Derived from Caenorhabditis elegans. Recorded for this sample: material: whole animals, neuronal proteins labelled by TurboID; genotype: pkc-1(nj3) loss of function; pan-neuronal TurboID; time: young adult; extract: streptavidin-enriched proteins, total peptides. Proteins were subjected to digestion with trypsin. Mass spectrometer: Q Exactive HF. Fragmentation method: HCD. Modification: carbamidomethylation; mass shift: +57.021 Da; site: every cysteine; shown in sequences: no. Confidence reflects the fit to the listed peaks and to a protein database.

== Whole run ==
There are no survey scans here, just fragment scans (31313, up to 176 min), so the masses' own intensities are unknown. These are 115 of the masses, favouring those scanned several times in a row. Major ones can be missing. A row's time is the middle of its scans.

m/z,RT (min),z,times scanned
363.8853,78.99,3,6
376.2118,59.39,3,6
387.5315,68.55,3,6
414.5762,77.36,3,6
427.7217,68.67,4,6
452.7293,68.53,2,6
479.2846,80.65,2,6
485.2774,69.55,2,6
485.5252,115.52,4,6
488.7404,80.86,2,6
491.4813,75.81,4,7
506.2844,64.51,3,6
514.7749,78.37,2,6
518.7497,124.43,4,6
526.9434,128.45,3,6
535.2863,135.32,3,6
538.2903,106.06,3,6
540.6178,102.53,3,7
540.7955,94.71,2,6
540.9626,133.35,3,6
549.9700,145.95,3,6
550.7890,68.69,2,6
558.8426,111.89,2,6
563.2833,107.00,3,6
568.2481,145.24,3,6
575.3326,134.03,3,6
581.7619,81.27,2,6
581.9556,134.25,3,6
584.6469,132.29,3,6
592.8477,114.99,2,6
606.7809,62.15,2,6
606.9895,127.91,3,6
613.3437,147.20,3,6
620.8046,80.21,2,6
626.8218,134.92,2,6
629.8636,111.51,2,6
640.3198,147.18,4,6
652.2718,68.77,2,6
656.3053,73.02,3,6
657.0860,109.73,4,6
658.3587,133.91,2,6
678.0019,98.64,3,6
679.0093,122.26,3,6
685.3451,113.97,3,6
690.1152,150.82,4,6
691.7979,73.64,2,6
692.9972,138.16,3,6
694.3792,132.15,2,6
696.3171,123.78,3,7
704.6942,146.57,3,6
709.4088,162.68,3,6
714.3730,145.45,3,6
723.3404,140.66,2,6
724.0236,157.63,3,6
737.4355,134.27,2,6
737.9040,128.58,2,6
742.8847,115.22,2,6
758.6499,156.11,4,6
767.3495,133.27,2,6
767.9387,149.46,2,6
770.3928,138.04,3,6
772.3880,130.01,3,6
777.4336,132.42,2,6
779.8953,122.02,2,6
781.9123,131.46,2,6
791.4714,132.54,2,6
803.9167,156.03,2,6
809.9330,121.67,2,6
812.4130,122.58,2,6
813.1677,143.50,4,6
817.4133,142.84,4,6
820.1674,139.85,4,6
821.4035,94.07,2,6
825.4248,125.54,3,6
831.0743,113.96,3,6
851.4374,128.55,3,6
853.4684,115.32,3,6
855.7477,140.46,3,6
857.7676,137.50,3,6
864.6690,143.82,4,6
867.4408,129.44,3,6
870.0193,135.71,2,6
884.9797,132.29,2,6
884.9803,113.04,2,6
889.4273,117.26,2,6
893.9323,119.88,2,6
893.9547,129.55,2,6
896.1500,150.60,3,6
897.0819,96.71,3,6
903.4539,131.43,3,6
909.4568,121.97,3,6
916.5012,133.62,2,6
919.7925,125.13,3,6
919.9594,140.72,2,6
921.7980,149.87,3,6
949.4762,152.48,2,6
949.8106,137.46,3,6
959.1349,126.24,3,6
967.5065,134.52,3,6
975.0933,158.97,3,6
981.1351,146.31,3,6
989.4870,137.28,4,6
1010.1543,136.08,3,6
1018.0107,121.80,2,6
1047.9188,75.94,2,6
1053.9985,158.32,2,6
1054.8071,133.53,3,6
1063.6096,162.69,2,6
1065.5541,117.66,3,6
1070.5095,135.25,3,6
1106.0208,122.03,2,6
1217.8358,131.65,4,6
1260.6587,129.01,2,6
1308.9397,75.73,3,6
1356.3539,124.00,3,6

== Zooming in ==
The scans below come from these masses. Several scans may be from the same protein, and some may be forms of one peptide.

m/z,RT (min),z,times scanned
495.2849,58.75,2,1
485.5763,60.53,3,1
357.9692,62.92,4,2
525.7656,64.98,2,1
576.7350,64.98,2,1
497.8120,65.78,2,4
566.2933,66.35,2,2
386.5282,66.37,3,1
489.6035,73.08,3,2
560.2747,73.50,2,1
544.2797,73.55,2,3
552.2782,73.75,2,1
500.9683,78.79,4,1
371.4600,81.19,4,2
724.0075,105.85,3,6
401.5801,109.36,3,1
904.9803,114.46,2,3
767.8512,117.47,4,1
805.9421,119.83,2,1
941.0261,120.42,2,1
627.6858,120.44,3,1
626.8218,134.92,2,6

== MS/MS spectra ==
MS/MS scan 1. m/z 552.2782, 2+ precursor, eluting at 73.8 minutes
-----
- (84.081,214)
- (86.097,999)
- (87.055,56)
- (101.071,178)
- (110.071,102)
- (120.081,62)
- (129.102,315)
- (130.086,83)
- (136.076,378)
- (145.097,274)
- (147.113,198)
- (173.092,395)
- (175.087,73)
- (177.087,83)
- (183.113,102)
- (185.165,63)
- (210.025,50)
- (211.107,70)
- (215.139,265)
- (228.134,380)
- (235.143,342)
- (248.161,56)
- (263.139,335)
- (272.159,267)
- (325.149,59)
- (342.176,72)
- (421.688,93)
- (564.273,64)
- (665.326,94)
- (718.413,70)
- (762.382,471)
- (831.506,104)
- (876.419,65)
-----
Proposed sequence: LNNPTGGW[Oxidation]TK, 0.70
From: Large ribosomal subunit protein uL30 (rpl-7, O01802), if the peptide is right
Identified fragments: immonium K-NH3 (84.081), immonium L/I (86.097), immonium N (87.055), y1-H2O (129.102), y1-NH3 (130.086), y1 (147.113), b2-NH3 (211.107), b2 (228.134), y2 (248.161), b3-NH3 (325.149), b3 (342.176), y5 (564.273), y6 (665.326), y7 (762.382), y8 (876.419)

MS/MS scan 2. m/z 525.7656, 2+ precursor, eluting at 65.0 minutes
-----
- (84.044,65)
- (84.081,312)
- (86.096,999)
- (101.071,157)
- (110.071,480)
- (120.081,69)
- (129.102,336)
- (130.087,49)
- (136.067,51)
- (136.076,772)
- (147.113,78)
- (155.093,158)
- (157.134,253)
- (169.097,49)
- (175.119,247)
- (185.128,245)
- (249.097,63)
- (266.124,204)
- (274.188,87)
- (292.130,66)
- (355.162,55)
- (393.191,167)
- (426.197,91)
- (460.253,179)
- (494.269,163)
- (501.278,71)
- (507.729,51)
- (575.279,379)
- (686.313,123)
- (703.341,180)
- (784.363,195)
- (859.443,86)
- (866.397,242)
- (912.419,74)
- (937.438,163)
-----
Proposed sequence: IAYQN[Deamidated]GEVR, 0.99
From: Protein unc-33 (unc-33, Q01630)
Identified fragments: immonium E-H2O (84.044), immonium L/I (86.096), immonium Q (101.071), immonium Y (136.076), a2 (157.134), y1 (175.119), b2 (185.128), y2 (274.188), internal YQ (292.130), y4 (460.253), y5 (575.279), y6-NH3 (686.313), y6 (703.341), y7 (866.397), y8 (937.438)

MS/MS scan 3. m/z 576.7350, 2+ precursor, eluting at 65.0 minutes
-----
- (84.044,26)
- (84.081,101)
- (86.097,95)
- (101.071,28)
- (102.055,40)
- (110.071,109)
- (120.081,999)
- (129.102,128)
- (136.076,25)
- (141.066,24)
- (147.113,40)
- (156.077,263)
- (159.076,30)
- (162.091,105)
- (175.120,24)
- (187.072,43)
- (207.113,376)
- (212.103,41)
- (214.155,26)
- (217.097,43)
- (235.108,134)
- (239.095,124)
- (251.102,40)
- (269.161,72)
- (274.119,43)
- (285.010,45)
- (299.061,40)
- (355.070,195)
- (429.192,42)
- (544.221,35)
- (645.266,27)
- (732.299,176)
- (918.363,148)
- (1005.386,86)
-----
Proposed sequence: FSGESTDCIH, 0.99
From: Transthyretin-like family protein (ttr-26, Q9XXR5)
Identified fragments: immonium E-H2O (84.044), immonium L/I (86.097), immonium E (102.055), immonium H (110.071), immonium F (120.081), y1 (156.077), internal GE-CO (159.076), internal GE (187.072), a2 (207.113), b2-H2O (217.097), b2 (235.108), y2 (269.161), b3-H2O (274.119), y3 (429.192), y4 (544.221), y5 (645.266), y6 (732.299), y8 (918.363), y9 (1005.386)

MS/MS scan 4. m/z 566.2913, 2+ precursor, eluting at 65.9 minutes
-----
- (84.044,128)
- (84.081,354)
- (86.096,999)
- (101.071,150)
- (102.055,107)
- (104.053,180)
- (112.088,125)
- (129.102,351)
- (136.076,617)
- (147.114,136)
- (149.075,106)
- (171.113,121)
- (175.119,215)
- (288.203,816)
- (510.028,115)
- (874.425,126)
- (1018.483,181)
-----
Proposed sequence: LGSGSGGVNDIR, 0.90
From: cGMP-dependent protein kinase egl-4 (egl-4, O76360)
Identified fragments: immonium L/I (86.096), immonium R-NH3 (112.088), b2 (171.113), y1 (175.119), y2 (288.203), y11 (1018.483)

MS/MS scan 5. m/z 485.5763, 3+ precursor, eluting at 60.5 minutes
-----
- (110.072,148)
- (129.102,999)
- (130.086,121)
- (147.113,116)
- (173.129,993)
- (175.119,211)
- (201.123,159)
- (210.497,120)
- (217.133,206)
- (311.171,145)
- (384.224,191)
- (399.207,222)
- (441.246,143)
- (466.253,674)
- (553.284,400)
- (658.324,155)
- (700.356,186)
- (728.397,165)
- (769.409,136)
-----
Proposed sequence: NKNETAPFSPGHR, 0.90
From: Caprin-1_dimer domain-containing protein (CELE_T23C6.4, O02040)
Identified fragments: immonium H (110.072), y1 (175.119), y7++ (399.207), y4 (466.253), y5 (553.284), y6 (700.356)

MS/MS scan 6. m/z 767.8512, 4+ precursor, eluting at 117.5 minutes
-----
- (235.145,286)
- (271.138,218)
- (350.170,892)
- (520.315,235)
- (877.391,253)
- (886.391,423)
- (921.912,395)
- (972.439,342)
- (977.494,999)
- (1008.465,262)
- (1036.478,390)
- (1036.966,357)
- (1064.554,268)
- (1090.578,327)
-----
Proposed sequence: SVYVGNVDYGATAEEIEQHFHGCGSVSR, 0.60
From: RRM domain-containing protein (pabp-2, Q93233), if the peptide is right
Identified fragments: internal VGN (271.138), b3 (350.170), y15-H2O++ (877.391), y15++ (886.391), y16++ (921.912), y17++ (972.439), y19++ (1036.478)

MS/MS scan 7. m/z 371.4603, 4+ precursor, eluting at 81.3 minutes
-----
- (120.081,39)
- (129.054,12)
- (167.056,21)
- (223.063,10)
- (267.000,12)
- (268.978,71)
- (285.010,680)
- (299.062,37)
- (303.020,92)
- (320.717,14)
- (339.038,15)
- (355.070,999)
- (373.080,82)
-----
Proposed sequence: FASAHLTDVPLRR, 0.60
From: Protein unc-33 (unc-33, Q01630), if the peptide is right
Identified fragments: immonium F (120.081), y5++ (320.717)

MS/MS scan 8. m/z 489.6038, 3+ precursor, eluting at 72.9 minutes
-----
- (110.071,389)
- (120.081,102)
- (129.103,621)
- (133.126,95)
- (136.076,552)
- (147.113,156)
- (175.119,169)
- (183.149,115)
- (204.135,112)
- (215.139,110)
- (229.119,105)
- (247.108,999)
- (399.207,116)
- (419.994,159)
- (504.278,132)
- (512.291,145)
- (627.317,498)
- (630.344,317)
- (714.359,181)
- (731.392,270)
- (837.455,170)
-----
Proposed sequence: KVDSTVPIDISHR, 0.90
From: Probable 2-oxoadipate dehydrogenase complex component E1 homolog (ogdh-2, Q23629)
Identified fragments: immonium H (110.071), y1 (175.119), y3 (399.207), y4 (512.291), y5 (627.317), b6 (630.344), y7 (837.455)

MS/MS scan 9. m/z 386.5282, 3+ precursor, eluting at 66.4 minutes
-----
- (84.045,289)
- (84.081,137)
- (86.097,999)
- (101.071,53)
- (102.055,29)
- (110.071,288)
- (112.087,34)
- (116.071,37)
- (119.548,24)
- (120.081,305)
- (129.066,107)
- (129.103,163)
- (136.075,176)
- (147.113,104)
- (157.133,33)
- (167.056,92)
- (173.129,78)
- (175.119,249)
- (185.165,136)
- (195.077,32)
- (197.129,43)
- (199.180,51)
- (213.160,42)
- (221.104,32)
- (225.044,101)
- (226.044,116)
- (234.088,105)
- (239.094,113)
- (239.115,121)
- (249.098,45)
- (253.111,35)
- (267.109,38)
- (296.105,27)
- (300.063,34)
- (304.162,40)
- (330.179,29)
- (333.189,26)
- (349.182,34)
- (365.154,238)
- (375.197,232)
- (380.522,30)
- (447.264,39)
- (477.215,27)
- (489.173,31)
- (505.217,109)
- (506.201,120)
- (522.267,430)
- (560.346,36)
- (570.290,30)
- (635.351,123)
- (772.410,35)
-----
Proposed sequence: QQEHIFAER, 0.99
From: cGMP-dependent protein kinase egl-4 (egl-4, O76360)
Identified fragments: immonium E-H2O (84.045), immonium L/I (86.097), a1 (101.071), immonium E (102.055), immonium H (110.071), immonium R-NH3 (112.087), immonium F (120.081), y1 (175.119), b2-H2O (239.115), internal EH-H2O (249.098), b4-H2O++ (253.111), internal EH (267.109), y2 (304.162), y3 (375.197), parent-H2O+++ (380.522), b4-H2O (505.217), b4-NH3 (506.201), y4 (522.267), y5 (635.351), y6 (772.410)

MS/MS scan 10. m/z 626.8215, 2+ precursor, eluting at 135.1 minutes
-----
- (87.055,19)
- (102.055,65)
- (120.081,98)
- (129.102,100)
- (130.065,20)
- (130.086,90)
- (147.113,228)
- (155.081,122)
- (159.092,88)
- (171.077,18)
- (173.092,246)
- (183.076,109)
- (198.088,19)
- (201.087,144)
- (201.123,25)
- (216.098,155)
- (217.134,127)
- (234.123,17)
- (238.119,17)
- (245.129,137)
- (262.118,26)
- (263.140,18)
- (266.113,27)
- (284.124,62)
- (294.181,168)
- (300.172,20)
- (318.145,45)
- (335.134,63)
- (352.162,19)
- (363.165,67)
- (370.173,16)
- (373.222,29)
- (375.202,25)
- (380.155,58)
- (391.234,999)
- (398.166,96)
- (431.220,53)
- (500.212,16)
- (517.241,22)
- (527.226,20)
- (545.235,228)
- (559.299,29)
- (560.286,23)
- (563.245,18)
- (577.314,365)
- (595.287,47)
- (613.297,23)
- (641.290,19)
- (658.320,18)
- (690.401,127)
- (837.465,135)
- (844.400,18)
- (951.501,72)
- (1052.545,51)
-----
Proposed sequence: EATNFLWPFK, 0.99
From: Large ribosomal subunit protein uL30 (rpl-7, O01802)
Identified fragments: immonium N (87.055), a1 (102.055), immonium F (120.081), y1-H2O (129.102), y1-NH3 (130.086), y1 (147.113), immonium W (159.092), a2 (173.092), b2-H2O (183.076), internal TN-H2O (198.088), b2 (201.087), internal TN (216.098), internal PF-CO (217.134), internal NF-CO (234.123), internal PF (245.129), internal NF (262.118), b3-H2O (284.124), y2 (294.181), internal LW (300.172), internal TNF (363.165), y3-H2O (373.222), internal NFL (375.202), y3 (391.234), b4-H2O (398.166), b5-H2O (545.235), y4-H2O (559.299), y4-NH3 (560.286), b5 (563.245), y4 (577.314), b6-H2O (658.320), y5 (690.401), y6 (837.465), b7-H2O (844.400), y7 (951.501), y8 (1052.545)

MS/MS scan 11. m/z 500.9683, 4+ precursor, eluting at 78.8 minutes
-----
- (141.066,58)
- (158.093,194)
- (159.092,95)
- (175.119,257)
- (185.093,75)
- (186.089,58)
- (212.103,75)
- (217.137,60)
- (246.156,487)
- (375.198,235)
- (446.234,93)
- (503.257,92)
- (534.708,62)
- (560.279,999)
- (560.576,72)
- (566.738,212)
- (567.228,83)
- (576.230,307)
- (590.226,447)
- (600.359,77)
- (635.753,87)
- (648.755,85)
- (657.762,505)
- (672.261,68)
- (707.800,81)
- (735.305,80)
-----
Proposed sequence: unassigned

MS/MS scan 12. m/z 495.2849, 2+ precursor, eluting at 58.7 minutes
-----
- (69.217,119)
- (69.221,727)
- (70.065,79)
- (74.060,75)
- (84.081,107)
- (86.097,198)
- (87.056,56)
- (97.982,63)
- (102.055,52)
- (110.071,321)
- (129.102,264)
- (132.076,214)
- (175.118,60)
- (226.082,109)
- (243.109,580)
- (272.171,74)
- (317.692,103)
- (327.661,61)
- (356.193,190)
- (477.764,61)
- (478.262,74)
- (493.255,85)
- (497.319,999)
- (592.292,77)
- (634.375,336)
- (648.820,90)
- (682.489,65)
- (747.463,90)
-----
Proposed sequence: NQLHPKPR, 0.99
From: Large ribosomal subunit protein uL30 (rpl-7, O01802)
Identified fragments: immonium P (70.065), immonium K-NH3 (84.081), immonium L/I (86.097), a1 (87.056), immonium H (110.071), y1 (175.118), b2-NH3 (226.082), b2 (243.109), y2 (272.171), y5++ (317.692), b3 (356.193), b4 (493.255), y4 (497.319), y5 (634.375), y6 (747.463)

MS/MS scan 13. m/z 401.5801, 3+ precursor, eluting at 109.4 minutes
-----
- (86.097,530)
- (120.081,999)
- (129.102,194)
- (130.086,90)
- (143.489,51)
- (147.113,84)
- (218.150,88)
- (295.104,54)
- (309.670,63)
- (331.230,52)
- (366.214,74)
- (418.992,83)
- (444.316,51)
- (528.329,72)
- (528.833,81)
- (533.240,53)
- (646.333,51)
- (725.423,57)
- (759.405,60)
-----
Proposed sequence: FGGRDILILAK, 0.99
From: Small ribosomal subunit protein eS7 (rps-7, Q23312)
Identified fragments: immonium L/I (86.097), immonium F (120.081), y1-H2O (129.102), y1-NH3 (130.086), y1 (147.113), y2 (218.150), y3 (331.230), y4 (444.316), y10++ (528.329), y10++ isotope (528.833), b5 (533.240), b6 (646.333), b7 (759.405)

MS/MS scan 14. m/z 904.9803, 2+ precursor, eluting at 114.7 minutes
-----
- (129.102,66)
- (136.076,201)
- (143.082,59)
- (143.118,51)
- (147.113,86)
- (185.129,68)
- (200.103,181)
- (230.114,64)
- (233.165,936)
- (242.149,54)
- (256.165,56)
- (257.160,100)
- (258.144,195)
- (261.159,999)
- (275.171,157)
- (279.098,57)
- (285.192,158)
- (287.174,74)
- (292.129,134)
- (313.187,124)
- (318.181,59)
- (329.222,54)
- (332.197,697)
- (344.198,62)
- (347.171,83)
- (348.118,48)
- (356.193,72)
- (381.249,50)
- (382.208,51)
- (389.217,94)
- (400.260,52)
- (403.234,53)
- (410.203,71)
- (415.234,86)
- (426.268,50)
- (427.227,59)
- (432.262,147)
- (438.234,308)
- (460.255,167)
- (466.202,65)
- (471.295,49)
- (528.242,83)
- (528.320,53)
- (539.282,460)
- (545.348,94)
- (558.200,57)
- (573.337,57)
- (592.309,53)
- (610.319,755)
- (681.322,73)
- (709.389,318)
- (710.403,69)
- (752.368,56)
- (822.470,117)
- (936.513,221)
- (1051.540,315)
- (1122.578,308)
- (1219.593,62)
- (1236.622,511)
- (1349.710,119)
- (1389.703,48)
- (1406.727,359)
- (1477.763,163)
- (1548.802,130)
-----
Proposed sequence: FLAAGLNADNLVATYQK, 0.99
From: Large ribosomal subunit protein uL18 (rpl-5, P49405)
Identified fragments: y1-H2O (129.102), immonium Y (136.076), internal AA (143.082), y1 (147.113), internal LA (185.129), internal AAG (200.103), a2 (233.165), internal AGL (242.149), internal LAA (256.165), y2-H2O (257.160), y2-NH3 (258.144), b2 (261.159), y2 (275.171), internal YQ (292.129), internal LAAG (313.187), b3 (332.197), internal AGLN (356.193), b4 (403.234), a5 (432.262), y3 (438.234), b5 (460.255), y4 (539.282), a6 (545.348), b6 (573.337), y5-H2O (592.309), y5 (610.319), y6 (709.389), y7 (822.470), y8 (936.513), y9 (1051.540), y10 (1122.578), y11-NH3 (1219.593), y11 (1236.622), y12 (1349.710), y13-NH3 (1389.703), y13 (1406.727), y14 (1477.763), y15 (1548.802)

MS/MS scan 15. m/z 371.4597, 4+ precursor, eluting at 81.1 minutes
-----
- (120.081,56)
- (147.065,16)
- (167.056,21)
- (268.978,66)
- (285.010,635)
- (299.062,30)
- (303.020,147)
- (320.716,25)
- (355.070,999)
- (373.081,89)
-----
Proposed sequence: FASAHLTDVPLRR, 0.60
From: Protein unc-33 (unc-33, Q01630), if the peptide is right
Identified fragments: immonium F (120.081), y5++ (320.716)

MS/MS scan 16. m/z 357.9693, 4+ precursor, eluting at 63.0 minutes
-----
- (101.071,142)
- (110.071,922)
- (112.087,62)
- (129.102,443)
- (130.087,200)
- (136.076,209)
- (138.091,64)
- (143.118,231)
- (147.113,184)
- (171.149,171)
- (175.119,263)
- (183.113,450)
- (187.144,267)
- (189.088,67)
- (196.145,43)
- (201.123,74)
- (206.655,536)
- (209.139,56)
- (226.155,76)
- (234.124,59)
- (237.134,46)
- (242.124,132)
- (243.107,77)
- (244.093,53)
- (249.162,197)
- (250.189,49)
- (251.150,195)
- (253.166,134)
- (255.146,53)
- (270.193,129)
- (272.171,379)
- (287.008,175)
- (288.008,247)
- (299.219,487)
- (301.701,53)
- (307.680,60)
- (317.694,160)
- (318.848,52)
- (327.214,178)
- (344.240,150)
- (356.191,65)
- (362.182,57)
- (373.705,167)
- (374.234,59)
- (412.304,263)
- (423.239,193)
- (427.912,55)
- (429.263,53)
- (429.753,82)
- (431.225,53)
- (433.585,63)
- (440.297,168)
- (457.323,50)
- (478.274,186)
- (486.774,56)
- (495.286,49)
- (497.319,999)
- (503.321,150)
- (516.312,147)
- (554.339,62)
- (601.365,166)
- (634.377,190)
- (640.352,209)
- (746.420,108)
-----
Against scan 12, the neutral mass is about 439.29 Da heavier. Shared peaks include scan 12's y1, y2, y4, y5 and y5++.
Proposed sequence: IRGINQLHPKPR, 0.99
From: Large ribosomal subunit protein uL30 (rpl-7, O01802)
Identified fragments: immonium Q (101.071), immonium H (110.071), immonium R-NH3 (112.087), y1 (175.119), internal PK (226.155), internal NQ (243.107), y4++ (249.162), internal LH (251.150), b2-NH3 (253.166), y2-NH3 (255.146), b2 (270.193), y2 (272.171), a3 (299.219), y5++ (317.694), b3 (327.214), internal INQ (356.191), y6++ (374.234), a4 (412.304), y7-NH3++ (429.753), b4 (440.297), y8-NH3++ (486.774), y8++ (495.286), y4 (497.319), b5 (554.339), y5 (634.377)

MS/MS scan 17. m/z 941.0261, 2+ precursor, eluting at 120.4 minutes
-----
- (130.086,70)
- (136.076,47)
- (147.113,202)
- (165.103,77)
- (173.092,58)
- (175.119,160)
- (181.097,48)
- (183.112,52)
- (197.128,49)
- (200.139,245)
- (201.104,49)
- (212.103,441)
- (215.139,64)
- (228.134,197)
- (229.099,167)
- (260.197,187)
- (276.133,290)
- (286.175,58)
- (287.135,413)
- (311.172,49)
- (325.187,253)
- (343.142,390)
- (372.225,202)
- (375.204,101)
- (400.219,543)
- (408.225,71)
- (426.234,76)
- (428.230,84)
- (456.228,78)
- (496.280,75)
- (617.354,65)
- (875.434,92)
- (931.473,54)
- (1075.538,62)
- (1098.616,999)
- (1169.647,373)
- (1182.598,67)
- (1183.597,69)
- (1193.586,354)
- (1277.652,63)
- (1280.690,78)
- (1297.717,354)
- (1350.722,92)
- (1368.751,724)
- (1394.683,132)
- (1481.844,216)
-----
Proposed sequence: TANIIAQAPGVEVLTLDR, 0.99
From: cGMP-dependent protein kinase egl-4 (egl-4, O76360)
Identified fragments: b2 (173.092), y1 (175.119), internal LT-H2O (197.128), internal NI-CO (200.139), internal LT (215.139), internal NI (228.134), b3 (287.135), internal APGV (325.187), a4 (372.225), b4 (400.219), b5-NH3 (496.280), y5 (617.354), y10 (1098.616), y11 (1169.647), y12-NH3 (1280.690), y12 (1297.717), y13-H2O (1350.722), y13 (1368.751), y14 (1481.844)

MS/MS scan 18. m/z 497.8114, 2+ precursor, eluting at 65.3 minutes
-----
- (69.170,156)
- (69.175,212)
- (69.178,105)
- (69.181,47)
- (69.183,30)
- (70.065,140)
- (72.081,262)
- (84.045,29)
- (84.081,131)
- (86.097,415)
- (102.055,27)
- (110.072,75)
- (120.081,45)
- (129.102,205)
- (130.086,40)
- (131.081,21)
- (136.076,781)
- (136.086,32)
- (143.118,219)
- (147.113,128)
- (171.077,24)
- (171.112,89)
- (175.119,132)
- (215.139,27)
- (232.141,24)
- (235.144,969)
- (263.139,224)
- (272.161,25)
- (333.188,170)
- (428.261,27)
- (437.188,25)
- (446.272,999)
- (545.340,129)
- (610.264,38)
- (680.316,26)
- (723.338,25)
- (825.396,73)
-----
Proposed sequence: unknown

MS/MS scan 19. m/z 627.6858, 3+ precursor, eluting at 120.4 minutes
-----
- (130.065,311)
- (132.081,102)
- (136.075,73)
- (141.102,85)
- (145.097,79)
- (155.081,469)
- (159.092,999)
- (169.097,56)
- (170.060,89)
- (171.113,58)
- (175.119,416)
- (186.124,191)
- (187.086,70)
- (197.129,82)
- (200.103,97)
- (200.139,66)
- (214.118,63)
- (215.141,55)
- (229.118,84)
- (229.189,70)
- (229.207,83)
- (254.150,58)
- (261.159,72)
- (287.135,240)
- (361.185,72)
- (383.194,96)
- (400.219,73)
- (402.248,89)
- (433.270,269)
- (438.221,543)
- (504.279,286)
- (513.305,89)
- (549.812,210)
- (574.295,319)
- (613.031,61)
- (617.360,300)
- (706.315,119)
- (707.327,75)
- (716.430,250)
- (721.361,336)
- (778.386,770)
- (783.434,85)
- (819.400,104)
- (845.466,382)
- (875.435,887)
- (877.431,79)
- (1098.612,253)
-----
The same neutral mass as scan 17, at another charge and at about the same time. The peaks in common include that scan's b3, b4, y1, y5 and y10.
Proposed sequence: TANIIAQAPGVEVLTLDR, 0.99
From: cGMP-dependent protein kinase egl-4 (egl-4, O76360)
Identified fragments: a2 (145.097), b2-H2O (155.081), y1 (175.119), internal PGV (254.150), b3 (287.135), b4-NH3 (383.194), b4 (400.219), y4 (504.279), b5 (513.305), y10++ (549.812), y5 (617.360), y6 (716.430), b8 (783.434), y7 (845.466), y10 (1098.612)
Further peaks fit a co-eluting peptide: DSNNKFLWPGFGDNIR, charge 3, m/z 627.31; its peaks: y3 (402.248), y5 (574.295), b6 (706.315), y6 (721.361), y7 (778.386), b7 (819.400), y8 (875.435)

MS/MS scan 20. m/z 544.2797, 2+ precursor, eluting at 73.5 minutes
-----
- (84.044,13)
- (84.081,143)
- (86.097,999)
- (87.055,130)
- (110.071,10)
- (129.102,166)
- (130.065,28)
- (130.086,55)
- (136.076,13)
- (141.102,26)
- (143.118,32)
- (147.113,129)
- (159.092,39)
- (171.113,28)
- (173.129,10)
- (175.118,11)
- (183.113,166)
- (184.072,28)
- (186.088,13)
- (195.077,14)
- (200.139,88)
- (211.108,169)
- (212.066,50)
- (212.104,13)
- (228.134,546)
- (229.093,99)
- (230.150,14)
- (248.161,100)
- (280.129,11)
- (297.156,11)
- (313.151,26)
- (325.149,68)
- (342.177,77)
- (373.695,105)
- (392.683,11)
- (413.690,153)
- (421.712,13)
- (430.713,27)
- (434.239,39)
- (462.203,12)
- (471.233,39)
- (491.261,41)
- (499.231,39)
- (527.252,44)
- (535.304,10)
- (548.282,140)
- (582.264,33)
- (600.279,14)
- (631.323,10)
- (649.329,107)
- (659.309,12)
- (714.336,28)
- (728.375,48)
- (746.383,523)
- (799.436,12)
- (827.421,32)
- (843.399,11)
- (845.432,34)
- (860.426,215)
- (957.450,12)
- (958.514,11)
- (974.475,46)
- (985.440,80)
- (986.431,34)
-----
Proposed sequence: LNNPTGGWTK, 0.99
From: Large ribosomal subunit protein uL30 (rpl-7, O01802)
Identified fragments: immonium K-NH3 (84.081), immonium L/I (86.097), immonium N (87.055), y1-H2O (129.102), y1-NH3 (130.086), y1 (147.113), immonium W (159.092), a2 (200.139), b2-NH3 (211.108), internal NP (212.104), b2 (228.134), internal NN (229.093), y2-H2O (230.150), y2 (248.161), internal NPT (313.151), b3-NH3 (325.149), b3 (342.177), y7++ (373.695), y8-H2O++ (421.712), y8++ (430.713), y3 (434.239), y4 (491.261), internal PTGGW (499.231), y5 (548.282), internal PTGGWT (600.279), y6-H2O (631.323), y6 (649.329), y7-H2O (728.375), y7 (746.383), y8-NH3 (843.399), y8 (860.426), y9-NH3 (957.450), y9 (974.475)

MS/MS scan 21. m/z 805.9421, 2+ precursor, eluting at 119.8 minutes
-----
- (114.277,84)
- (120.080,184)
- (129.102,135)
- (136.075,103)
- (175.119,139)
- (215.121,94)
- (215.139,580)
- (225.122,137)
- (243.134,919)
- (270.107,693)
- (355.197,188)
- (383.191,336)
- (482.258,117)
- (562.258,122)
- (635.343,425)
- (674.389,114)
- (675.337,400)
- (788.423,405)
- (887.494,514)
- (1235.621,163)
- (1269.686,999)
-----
Proposed sequence: ELVPGDIVLLNTGDR, 0.99
From: Calcium-transporting ATPase (pmr-1, G5EDU1)
Identified fragments: y1 (175.119), a2 (215.139), b2-H2O (225.122), b2 (243.134), internal PGD (270.107), internal PGDI (383.191), internal PGDIV (482.258), y5 (562.258), y12++ (635.343), y6 (675.337), y7 (788.423), y8 (887.494), y12 (1269.686)

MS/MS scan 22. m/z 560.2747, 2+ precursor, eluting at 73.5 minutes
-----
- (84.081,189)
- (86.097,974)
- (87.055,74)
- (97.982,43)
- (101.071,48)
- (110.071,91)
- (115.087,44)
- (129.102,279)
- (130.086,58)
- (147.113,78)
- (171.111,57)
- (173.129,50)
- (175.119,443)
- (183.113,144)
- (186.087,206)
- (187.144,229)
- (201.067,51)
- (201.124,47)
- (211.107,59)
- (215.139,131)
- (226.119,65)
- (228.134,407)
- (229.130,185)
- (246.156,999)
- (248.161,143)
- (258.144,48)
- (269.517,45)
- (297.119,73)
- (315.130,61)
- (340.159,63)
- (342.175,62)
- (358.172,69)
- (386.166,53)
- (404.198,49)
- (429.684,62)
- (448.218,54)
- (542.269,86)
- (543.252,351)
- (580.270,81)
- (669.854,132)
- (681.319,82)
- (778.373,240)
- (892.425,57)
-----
Against scan 20, the neutral mass is about 31.99 Da heavier. Recurring here: that scan's b2, b3, y1 and y2. Moved by the same mass: that scan's y5 to 580.270, y6 to 681.319, y7 to 778.373.
Proposed sequence: LNNPTGGW[Dioxidation]TK, 0.90
From: Large ribosomal subunit protein uL30 (rpl-7, O01802)
Identified fragments: immonium K-NH3 (84.081), immonium L/I (86.097), immonium N (87.055), y1-H2O (129.102), y1-NH3 (130.086), y1 (147.113), b2-NH3 (211.107), b2 (228.134), y2 (248.161), b3 (342.175), y3-H2O (448.218), y5 (580.270), y6 (681.319), y7 (778.373)

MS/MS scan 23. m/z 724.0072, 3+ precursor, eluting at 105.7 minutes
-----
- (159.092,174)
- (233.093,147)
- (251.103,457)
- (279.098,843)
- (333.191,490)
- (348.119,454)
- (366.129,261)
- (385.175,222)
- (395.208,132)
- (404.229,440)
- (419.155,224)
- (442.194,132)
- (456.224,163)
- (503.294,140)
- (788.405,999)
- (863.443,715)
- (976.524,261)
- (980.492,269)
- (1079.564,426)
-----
Proposed sequence: unknown

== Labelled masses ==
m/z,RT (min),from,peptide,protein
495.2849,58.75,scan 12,NQLHPKPR,rpl-7
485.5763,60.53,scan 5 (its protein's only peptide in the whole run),NKNETAPFSPGHR,Caprin-1_dimer domain-containing protein (O02040) (rests on one peptide)
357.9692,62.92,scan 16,IRGINQLHPKPR,rpl-7
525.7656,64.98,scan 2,IAYQN[Deamidated]GEVR,unc-33
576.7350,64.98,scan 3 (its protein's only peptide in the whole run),FSGESTDCIH,ttr-26 (rests on one peptide)
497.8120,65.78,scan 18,unknown,-
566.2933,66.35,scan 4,LGSGSGGVNDIR,egl-4
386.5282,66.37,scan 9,QQEHIFAER,egl-4
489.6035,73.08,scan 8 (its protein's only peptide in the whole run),KVDSTVPIDISHR,ogdh-2 (rests on one peptide)
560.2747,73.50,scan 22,LNNPTGGW[Dioxidation]TK,rpl-7
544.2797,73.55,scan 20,LNNPTGGWTK,rpl-7
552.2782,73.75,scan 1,LNNPTGGW[Oxidation]TK (uncertain),"rpl-7, if the peptide is right"
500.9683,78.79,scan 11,unknown,-
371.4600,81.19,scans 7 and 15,FASAHLTDVPLRR (uncertain),"unc-33, if the peptide is right"
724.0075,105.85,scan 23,unknown,-
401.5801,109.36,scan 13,FGGRDILILAK,rps-7
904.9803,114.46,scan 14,FLAAGLNADNLVATYQK,rpl-5
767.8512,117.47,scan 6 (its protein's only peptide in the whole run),SVYVGNVDYGATAEEIEQHFHGCGSVSR (uncertain),"pabp-2, if the peptide is right (rests on one peptide)"
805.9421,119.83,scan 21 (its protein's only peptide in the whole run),ELVPGDIVLLNTGDR,pmr-1 (rests on one peptide)
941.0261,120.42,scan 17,TANIIAQAPGVEVLTLDR,egl-4
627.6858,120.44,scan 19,TANIIAQAPGVEVLTLDR,egl-4
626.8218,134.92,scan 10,EATNFLWPFK,rpl-7

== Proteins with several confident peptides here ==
- Scans 4, 9, 17 and 19: 3 peptides of cGMP-dependent protein kinase egl-4 (egl-4, O76360). These scans cover residues 400-417, 511-519 and 713-724 of its 780 residues.
- Scans 10, 12, 16, 20 and 22: 4 peptides of Large ribosomal subunit protein uL30 (rpl-7, O01802). These scans cover residues 91-102 and 199-218 of its 244 residues. Scan 1 may belong here too.